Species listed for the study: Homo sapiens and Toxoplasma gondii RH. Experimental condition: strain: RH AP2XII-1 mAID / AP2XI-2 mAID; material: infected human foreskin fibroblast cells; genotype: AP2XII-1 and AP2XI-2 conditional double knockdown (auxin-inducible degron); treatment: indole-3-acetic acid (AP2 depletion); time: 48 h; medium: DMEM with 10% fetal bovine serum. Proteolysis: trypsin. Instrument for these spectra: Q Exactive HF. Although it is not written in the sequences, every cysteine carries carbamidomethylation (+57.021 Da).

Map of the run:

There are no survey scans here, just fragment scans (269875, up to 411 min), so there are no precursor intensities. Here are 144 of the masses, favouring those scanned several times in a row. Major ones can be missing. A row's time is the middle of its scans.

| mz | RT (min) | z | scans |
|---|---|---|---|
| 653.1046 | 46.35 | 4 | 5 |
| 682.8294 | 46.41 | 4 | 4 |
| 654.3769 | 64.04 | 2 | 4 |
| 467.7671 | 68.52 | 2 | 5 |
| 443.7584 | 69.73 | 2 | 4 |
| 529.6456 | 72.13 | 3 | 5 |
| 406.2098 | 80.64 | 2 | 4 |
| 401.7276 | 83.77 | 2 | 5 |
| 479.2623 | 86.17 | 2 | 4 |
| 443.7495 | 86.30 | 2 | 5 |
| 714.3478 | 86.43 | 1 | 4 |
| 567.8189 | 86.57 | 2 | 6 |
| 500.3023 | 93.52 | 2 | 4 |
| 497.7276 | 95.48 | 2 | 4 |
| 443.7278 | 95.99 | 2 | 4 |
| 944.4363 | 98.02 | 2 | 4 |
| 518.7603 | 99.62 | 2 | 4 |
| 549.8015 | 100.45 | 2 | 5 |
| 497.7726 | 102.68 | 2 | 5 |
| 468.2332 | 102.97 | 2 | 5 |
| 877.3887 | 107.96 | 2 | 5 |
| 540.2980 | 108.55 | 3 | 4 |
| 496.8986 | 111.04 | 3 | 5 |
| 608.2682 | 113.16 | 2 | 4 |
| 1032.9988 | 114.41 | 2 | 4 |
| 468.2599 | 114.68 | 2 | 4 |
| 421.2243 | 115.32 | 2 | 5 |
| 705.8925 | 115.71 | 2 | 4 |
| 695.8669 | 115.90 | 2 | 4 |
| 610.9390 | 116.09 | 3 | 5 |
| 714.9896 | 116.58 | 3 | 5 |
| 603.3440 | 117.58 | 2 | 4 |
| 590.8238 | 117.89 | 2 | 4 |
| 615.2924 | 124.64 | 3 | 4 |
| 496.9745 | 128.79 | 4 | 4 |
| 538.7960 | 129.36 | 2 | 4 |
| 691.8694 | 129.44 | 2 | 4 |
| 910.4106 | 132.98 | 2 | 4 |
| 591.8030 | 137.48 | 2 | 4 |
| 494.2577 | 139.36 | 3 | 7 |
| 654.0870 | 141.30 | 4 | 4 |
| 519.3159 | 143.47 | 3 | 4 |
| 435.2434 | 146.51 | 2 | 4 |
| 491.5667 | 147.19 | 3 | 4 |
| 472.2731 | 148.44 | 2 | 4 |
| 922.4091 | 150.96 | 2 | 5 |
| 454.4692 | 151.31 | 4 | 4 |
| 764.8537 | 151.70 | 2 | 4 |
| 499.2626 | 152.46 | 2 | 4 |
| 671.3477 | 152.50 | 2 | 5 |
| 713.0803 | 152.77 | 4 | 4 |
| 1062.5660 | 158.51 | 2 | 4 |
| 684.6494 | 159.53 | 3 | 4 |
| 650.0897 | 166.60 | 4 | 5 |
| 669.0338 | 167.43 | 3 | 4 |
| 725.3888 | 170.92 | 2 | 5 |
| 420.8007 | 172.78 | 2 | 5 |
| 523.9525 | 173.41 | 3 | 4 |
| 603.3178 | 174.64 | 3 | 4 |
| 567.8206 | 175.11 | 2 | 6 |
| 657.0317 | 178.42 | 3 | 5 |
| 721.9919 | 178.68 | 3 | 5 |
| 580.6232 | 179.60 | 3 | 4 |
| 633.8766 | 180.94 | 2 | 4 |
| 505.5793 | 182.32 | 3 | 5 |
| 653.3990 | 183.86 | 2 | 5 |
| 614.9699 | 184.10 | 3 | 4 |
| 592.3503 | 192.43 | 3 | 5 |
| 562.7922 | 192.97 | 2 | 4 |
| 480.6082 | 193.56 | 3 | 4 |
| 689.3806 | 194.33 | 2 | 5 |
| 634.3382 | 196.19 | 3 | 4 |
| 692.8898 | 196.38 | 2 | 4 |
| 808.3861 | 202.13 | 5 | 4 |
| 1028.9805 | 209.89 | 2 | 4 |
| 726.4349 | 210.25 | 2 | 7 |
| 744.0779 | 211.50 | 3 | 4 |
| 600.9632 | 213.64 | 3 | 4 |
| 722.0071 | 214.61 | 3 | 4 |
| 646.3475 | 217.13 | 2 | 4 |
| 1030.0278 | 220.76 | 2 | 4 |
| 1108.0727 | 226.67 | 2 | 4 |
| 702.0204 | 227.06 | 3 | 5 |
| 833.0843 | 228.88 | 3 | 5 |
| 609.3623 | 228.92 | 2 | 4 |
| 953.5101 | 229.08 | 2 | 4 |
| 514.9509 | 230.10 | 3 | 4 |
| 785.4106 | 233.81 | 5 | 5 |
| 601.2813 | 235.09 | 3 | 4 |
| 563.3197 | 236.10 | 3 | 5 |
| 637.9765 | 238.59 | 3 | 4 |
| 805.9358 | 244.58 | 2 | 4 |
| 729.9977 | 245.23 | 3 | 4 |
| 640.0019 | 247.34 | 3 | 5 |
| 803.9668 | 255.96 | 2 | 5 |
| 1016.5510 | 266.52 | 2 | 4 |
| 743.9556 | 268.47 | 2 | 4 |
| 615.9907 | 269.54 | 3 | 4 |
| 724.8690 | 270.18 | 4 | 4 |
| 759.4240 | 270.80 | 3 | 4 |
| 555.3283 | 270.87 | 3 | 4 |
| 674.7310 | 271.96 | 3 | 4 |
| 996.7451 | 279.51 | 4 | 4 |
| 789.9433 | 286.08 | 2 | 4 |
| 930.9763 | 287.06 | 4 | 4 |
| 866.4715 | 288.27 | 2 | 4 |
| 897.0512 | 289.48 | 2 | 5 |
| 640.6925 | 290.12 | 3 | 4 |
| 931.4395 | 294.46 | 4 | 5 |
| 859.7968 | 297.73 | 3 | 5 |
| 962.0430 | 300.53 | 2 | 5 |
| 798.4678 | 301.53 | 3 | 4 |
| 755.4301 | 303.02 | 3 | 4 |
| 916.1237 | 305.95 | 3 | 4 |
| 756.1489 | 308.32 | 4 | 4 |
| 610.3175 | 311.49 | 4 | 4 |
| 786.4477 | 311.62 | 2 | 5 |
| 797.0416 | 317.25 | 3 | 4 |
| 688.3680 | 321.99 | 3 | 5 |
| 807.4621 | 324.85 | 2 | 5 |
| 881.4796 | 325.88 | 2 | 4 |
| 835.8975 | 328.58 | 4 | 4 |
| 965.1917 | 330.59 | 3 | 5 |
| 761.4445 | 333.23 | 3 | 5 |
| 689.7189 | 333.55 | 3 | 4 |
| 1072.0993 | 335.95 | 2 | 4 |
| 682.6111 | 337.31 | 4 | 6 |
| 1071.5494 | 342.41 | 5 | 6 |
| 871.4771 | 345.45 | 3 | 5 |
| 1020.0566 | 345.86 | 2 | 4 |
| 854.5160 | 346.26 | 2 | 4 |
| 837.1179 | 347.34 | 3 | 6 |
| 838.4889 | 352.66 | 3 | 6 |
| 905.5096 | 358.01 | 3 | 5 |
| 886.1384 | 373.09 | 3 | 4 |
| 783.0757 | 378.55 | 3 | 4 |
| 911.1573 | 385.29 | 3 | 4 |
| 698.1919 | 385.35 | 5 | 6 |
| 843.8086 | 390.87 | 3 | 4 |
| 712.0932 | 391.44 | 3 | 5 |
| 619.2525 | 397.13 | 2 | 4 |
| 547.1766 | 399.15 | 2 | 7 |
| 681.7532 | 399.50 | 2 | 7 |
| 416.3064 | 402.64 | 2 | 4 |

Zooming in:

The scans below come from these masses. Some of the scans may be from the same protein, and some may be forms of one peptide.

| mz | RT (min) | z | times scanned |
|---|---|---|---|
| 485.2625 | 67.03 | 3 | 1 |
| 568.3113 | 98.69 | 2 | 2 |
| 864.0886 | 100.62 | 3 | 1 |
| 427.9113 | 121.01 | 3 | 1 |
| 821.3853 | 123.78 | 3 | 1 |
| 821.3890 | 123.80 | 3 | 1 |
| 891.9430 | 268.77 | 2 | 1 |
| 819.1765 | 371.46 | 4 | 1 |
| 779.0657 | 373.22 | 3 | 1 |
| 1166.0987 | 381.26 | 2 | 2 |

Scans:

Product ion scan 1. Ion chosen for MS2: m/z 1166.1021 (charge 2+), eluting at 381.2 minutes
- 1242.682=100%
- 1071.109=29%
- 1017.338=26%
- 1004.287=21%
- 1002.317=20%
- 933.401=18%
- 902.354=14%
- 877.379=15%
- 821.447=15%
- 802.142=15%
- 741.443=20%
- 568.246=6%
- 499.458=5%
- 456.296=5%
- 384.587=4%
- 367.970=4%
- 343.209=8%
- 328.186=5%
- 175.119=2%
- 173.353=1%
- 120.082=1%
Fragment assignments: y1 (175.119), y3 (343.209), y4 (456.296), y6 (741.443), y11 (1242.682), b3 (328.186), imm(F) (120.082)
Leading candidate: LVDAEFEDAVSSIVDVWLPAR 0.90
Protein: GAMM1 protein (TGVEG_315250, A0A125YRP6, Toxoplasma gondii)

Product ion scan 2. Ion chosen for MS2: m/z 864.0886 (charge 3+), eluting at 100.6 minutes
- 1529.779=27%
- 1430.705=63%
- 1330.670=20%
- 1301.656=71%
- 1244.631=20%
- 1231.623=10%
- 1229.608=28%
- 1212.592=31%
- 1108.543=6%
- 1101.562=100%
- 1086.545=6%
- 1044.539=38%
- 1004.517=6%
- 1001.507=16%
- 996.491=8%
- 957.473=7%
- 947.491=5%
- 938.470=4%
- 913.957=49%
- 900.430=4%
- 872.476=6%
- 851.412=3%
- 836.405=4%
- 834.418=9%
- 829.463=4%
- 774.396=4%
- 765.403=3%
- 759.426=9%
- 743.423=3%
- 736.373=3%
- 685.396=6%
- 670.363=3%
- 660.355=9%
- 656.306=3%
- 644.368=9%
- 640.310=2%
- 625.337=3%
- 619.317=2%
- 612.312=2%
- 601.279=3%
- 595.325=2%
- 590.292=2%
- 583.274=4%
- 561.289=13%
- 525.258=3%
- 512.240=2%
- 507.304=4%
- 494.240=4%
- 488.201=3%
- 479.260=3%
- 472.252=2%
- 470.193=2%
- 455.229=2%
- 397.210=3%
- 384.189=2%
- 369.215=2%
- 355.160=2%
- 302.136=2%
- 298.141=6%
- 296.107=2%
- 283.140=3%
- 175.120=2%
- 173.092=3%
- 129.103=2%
Fragment assignments: y4 (507.304), y5 (644.368), y6 (743.423), y7 (872.476), y8 (1001.507), y11 (1244.631), y12 (1301.656), y13 (1430.705), y14 (1529.779), y14++ (765.403), y17++ (913.957), b2 (173.092), b3 (302.136), b5 (488.201), b6 (601.279), y1-H2O (129.103), b4-H2O (355.160), b5-H2O (470.193), b6-H2O (583.274), internal PAE (298.141), internal PAEV (397.210)
Leading candidate: TAEADLYPAEVEGGSVEEVHGFRK 0.99
Protein: GAMM1 protein (TGVEG_315250, A0A125YRP6, Toxoplasma gondii)

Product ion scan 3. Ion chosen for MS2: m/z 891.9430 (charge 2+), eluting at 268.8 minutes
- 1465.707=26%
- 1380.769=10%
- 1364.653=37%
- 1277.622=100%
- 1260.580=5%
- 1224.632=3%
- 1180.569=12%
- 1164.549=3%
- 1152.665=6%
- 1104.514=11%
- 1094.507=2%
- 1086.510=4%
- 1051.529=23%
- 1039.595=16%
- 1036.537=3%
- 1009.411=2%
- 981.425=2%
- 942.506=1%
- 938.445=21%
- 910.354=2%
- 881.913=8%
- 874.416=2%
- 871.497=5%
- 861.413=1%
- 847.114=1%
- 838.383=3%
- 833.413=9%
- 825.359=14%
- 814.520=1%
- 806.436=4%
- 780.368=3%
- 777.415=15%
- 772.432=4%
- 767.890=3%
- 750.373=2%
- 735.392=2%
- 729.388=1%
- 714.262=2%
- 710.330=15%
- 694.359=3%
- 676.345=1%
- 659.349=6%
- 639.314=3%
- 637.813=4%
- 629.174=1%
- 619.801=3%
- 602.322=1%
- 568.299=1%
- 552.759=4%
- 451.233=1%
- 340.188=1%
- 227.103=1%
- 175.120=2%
Fragment assignments: y1 (175.120), y3 (451.233), y5 (710.330), y6 (825.359), y7 (938.445), y8 (1051.529), y9 (1180.569), y10 (1277.622), y10++ (639.314), y11 (1364.653), y12 (1465.707), internal PE (227.103), internal PEL (340.188), internal PELLD (568.299)
Leading candidate: FGLTSPELLDCVFER 0.99
Protein: GAMM1 protein (TGVEG_315250, A0A125YRP6, Toxoplasma gondii)

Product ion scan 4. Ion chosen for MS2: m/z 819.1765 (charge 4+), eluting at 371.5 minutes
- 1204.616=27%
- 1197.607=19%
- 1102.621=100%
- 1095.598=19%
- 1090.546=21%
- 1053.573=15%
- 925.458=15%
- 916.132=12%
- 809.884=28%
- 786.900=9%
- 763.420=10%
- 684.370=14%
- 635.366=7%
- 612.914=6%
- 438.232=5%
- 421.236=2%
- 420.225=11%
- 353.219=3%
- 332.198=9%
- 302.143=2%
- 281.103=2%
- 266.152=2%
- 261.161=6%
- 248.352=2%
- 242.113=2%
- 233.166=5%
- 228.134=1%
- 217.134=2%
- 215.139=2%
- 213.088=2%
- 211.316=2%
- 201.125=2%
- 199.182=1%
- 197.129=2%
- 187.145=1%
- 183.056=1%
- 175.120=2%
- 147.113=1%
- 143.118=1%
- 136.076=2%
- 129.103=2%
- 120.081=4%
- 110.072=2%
Fragment assignments: nothing assigned
Leading candidate: unassigned

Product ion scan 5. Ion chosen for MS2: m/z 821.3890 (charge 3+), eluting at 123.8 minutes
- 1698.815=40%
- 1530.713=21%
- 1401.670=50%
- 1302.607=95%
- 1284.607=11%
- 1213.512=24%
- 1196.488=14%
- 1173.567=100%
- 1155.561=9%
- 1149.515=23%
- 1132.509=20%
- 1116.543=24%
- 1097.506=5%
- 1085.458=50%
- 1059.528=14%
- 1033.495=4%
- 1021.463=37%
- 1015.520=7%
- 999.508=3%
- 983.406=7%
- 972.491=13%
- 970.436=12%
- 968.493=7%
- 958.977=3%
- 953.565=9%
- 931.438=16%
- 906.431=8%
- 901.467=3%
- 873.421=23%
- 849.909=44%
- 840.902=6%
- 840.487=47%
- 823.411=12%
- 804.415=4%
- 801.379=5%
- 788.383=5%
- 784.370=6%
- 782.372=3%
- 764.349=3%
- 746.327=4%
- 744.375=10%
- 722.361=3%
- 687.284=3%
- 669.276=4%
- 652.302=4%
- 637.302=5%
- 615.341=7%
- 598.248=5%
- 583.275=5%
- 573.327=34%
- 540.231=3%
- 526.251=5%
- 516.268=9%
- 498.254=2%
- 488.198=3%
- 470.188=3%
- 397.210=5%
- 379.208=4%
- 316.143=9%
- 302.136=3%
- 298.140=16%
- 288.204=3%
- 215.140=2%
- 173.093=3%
Compared with scan 2, the neutral mass is about 128.10 Da lighter. Recurring here: that scan's b2, b3 and b5. Moved by the same mass: that scan's y4 to 379.208 (y3 here), y5 to 516.268 (y4 here), y7 to 744.375 (y6 here), y8 to 873.421 (y7 here), y11 to 1116.543 (y10 here).
Fragment assignments: y3 (379.208), y4 (516.268), y5 (615.341), y6 (744.375), y7 (873.421), y8 (972.491), y9 (1059.528), y10 (1116.543), y11 (1173.567), y12 (1302.607), y13 (1401.670), y14 (1530.713), y15++ (801.379), y16 (1698.815), y16++ (849.909), y17++ (931.438), b2 (173.093), b3 (302.136), b5 (488.198), b7 (764.349), y4-H2O (498.254), y11-H2O (1155.561), y12-H2O (1284.607), y16-H2O++ (840.902), b5-H2O (470.188), b6-H2O (583.275), b7-H2O (746.327), internal PAE (298.140), internal PAEV (397.210), internal PAEVE (526.251)
Leading candidate: TAEADLYPAEVEGGSVEEVHGFR 0.99
Protein: GAMM1 protein (TGVEG_315250, A0A125YRP6, Toxoplasma gondii)
Further peaks fit a co-eluting peptide: ELADEELPAVPLSEK [z=2] - y5 (573.327), b6 (687.284), y8 (840.487), y9 (953.565)

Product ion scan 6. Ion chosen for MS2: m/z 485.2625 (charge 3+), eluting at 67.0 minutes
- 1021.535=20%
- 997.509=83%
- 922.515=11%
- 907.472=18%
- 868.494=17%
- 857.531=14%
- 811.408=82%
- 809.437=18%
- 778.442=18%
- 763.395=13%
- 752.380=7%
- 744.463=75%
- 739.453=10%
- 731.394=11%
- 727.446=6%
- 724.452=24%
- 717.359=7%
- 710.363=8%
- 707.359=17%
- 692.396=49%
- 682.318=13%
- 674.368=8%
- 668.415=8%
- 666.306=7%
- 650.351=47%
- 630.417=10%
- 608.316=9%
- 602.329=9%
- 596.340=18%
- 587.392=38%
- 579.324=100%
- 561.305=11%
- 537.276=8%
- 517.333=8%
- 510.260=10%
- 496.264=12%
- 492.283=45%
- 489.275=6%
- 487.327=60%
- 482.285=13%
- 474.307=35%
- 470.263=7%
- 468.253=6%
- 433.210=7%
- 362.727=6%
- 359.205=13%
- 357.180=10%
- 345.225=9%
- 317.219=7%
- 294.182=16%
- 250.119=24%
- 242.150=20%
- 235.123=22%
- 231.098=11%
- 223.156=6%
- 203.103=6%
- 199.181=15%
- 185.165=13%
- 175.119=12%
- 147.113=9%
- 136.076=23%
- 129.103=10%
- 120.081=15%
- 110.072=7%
Fragment assignments: y1 (147.113), y2 (294.182), y5 (650.351), y6 (778.442), y7 (907.472), y8 (1021.535), y1-H2O (129.103), imm(F) (120.081), imm(Y) (136.076)
Leading candidate: VYAVNEKDQLFK 0.90
Protein: GAMM1 protein (TGVEG_315250, A0A125YRP6, Toxoplasma gondii)

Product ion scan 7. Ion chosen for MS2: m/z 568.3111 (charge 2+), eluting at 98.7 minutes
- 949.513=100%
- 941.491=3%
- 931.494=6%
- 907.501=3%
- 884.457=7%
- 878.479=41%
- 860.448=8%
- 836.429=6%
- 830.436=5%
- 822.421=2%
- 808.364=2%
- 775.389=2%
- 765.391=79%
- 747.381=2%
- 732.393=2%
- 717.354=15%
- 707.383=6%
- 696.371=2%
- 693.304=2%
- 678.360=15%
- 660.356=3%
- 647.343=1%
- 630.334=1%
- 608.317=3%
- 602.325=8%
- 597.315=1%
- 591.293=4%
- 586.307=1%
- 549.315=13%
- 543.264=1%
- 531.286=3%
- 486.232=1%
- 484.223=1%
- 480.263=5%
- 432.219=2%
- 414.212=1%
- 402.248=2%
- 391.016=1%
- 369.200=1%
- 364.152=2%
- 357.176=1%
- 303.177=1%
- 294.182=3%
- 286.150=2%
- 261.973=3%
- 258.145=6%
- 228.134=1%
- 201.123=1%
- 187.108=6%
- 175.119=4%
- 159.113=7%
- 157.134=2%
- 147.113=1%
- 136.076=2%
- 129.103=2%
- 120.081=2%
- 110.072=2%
Fragment assignments: y1 (175.119), y2 (303.177), y3 (402.248), y4 (549.315), y5 (678.360), y6 (765.391), y7 (878.479), y8 (949.513), b2 (187.108), b3 (258.145), y2-NH3 (286.150), y6-H2O (747.381), y8-H2O (931.494), a2 (159.113), internal LS (201.123), internal VQ (228.134), internal SEF (364.152), imm(F) (120.081)
Leading candidate: SVALSEFVQR 0.99
Protein: Putative ribosome biogenesis protein nep1 (TGRH88_053100, A0A7J6JXD0, Toxoplasma gondii)

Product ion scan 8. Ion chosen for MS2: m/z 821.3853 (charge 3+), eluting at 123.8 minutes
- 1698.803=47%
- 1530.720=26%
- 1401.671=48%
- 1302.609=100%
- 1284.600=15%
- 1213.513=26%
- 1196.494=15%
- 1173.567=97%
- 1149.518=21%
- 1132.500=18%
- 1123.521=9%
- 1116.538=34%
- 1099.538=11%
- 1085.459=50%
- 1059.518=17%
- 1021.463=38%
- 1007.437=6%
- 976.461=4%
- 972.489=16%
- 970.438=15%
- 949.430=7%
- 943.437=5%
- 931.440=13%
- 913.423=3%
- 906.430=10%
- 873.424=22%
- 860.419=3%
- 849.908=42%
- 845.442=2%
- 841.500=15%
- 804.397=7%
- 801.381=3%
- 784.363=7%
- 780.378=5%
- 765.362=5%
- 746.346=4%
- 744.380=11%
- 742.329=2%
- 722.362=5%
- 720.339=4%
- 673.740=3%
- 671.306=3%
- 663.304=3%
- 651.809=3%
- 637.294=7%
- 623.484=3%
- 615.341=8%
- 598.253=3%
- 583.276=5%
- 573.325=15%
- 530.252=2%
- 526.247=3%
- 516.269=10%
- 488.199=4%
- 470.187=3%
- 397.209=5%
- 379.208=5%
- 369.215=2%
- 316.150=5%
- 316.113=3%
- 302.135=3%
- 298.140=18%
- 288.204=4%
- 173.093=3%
Same precursor as scan 5 and at about the same time. The peaks in common include scan 5's y11, y12, y13, y14, y15++, y16, y16++ and y17++.
Fragment assignments: y3 (379.208), y4 (516.269), y5 (615.341), y6 (744.380), y7 (873.424), y8 (972.489), y9 (1059.518), y10 (1116.538), y11 (1173.567), y12 (1302.609), y12++ (651.809), y13 (1401.671), y14 (1530.720), y15++ (801.381), y16 (1698.803), y16++ (849.908), y17++ (931.440), b2 (173.093), b3 (302.135), b5 (488.199), y12-H2O (1284.600), b5-H2O (470.187), b6-H2O (583.276), internal PAE (298.140), internal EAD (316.113), internal SVE (316.150), internal PAEV (397.209), internal PAEVE (526.247)
Leading candidate: TAEADLYPAEVEGGSVEEVHGFR 0.90
Protein: GAMM1 protein (TGVEG_315250, A0A125YRP6, Toxoplasma gondii)

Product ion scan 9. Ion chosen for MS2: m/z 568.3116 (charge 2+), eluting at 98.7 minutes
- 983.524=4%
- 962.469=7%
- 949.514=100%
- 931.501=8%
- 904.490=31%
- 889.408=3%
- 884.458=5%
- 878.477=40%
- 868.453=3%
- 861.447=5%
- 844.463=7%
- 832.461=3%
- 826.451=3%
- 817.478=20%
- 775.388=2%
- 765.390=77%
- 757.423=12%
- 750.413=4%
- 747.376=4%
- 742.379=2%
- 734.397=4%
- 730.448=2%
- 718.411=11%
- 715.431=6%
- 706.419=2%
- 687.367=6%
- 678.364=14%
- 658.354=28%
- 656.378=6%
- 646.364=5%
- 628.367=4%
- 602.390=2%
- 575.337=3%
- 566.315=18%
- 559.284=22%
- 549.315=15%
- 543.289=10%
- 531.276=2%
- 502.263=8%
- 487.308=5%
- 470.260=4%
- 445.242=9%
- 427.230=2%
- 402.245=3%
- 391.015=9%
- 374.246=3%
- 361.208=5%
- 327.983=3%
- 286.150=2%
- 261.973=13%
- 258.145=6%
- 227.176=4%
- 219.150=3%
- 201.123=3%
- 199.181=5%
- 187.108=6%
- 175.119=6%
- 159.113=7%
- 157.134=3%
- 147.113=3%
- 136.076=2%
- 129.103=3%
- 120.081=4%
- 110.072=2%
Same precursor as scan 7 and at about the same time. Shared peaks include scan 7's b3, y1, y3, y4, y5, y6, y7 and y8.
Fragment assignments: y1 (175.119), y3 (402.245), y4 (549.315), y5 (678.364), y6 (765.390), y7 (878.477), y8 (949.514), b2 (187.108), b3 (258.145), y2-NH3 (286.150), y6-H2O (747.376), y7-NH3 (861.447), y8-H2O (931.501), a2 (159.113), internal LS (201.123), imm(F) (120.081)
Leading candidate: SVALSEFVQR 0.99
Protein: Putative ribosome biogenesis protein nep1 (TGRH88_053100, A0A7J6JXD0, Toxoplasma gondii)

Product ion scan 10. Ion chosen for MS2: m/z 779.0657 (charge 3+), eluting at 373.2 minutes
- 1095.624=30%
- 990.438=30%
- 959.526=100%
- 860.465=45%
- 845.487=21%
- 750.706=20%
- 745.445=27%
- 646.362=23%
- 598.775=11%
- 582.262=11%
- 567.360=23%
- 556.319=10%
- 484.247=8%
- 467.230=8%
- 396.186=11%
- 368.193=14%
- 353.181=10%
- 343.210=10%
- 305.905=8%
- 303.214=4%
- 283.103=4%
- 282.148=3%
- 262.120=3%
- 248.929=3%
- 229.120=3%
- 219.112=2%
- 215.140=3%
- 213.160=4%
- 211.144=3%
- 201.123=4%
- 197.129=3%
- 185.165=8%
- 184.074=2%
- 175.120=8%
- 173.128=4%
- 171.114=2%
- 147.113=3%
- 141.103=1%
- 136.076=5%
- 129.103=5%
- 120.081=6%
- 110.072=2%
Fragment assignments: y1 (175.120), y3 (343.210), y5 (646.362), y6 (745.445), y7 (860.465), y8 (959.526), b2 (213.160), b9 (990.438), a2 (185.165), internal AV (171.114), internal SI-CO (173.128), internal SI (201.123), internal LP (211.144), imm(F) (120.081)
Leading candidate: LVDAEFEDAVSSIVDVW[+3.9949]LPAR 0.40
Protein: GAMM1 protein (TGVEG_315250, A0A125YRP6, Toxoplasma gondii), if the peptide is right

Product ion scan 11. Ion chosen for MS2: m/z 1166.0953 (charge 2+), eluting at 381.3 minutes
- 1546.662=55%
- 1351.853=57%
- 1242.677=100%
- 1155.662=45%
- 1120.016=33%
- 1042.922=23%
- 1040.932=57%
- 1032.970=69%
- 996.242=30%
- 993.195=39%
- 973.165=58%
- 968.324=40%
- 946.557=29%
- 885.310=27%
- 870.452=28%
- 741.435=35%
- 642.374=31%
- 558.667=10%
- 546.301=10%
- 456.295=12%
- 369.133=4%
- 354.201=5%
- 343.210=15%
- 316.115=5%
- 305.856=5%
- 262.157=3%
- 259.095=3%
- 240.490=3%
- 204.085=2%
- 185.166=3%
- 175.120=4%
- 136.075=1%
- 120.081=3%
Same precursor as scan 1 and at about the same time. The peaks in common include that scan's y1, y3, y4, y6 and y11.
Fragment assignments: y1 (175.120), y3 (343.210), y4 (456.295), y5 (642.374), y6 (741.435), y10 (1155.662), y11 (1242.677), a2 (185.166), internal DAE (316.115), imm(F) (120.081)
Leading candidate: LVDAEFEDAVSSIVDVWLPAR 0.90
Protein: GAMM1 protein (TGVEG_315250, A0A125YRP6, Toxoplasma gondii)

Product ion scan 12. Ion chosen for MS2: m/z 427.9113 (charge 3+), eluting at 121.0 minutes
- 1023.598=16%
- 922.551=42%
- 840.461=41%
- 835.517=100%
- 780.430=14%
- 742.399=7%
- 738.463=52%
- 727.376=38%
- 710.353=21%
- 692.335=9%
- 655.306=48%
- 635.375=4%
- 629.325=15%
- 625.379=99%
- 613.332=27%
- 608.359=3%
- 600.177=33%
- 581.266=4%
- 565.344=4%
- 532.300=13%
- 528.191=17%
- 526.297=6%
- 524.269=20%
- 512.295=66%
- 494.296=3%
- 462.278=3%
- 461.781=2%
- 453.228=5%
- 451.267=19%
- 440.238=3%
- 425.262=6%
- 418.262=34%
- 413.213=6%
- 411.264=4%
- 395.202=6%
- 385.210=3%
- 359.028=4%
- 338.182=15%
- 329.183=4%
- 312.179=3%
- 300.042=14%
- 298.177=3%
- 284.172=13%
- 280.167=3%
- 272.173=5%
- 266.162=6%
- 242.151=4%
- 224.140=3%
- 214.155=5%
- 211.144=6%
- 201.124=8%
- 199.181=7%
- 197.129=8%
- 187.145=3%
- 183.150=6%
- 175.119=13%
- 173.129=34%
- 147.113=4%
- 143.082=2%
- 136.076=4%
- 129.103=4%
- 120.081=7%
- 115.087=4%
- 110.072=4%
Fragment assignments: y1 (147.113), y2 (284.172), y3 (413.213), y4 (526.297), y5 (613.332), y6 (727.376), y7 (840.461), b2 (201.124), b3 (329.183), y1-H2O (129.103), y2-H2O (266.162), y3-H2O (395.202), y6-NH3 (710.353), y9-H2O++ (532.300), a2 (173.129), imm(H) (110.072)
Leading candidate: SLQLLNSLEHK 0.99
Protein: Putative ribosome biogenesis protein nep1 (TGRH88_053100, A0A7J6JXD0, Toxoplasma gondii)
Further peaks fit a co-eluting peptide: AALTSPLLSLHR [z=3] - b2 (143.082), y1 (175.119), y2 (312.179), y3 (425.262), y4 (512.295), y5 (625.379), y6 (738.463), y7 (835.517), y8 (922.551), y9 (1023.598)

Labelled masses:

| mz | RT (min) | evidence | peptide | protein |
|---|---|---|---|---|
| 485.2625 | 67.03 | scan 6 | VYAVNEKDQLFK | GAMM1 protein (A0A125YRP6) |
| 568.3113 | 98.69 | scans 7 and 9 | SVALSEFVQR | Putative ribosome biogenesis protein nep1 (A0A7J6JXD0) |
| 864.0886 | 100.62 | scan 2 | TAEADLYPAEVEGGSVEEVHGFRK | GAMM1 protein (A0A125YRP6) |
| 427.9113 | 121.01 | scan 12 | SLQLLNSLEHK | Putative ribosome biogenesis protein nep1 (A0A7J6JXD0) |
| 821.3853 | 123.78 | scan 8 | TAEADLYPAEVEGGSVEEVHGFR | GAMM1 protein (A0A125YRP6) |
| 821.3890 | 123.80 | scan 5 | TAEADLYPAEVEGGSVEEVHGFR | GAMM1 protein (A0A125YRP6) |
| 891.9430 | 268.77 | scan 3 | FGLTSPELLDCVFER | GAMM1 protein (A0A125YRP6) |
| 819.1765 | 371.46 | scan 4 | not assigned | - |
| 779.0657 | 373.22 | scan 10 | LVDAEFEDAVSSIVDVW[+3.9949]LPAR (only a guess) | GAMM1 protein (A0A125YRP6), if the peptide is right |
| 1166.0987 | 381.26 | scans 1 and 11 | LVDAEFEDAVSSIVDVWLPAR | GAMM1 protein (A0A125YRP6) |

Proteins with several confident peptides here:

- Scans 1, 2, 3, 5, 6, 8 and 11: 5 peptides of GAMM1 protein (TGVEG_315250, A0A125YRP6, Toxoplasma gondii). These scans cover residues 337-351, 412-435, 439-459 and 522-533 of its 603 residues. Scan 10 may belong here too.
- Scans 7, 9 and 12: 2 peptides of Putative ribosome biogenesis protein nep1 (TGRH88_053100, A0A7J6JXD0, Toxoplasma gondii). These scans cover residues 46-56 and 168-177 of its 235 residues.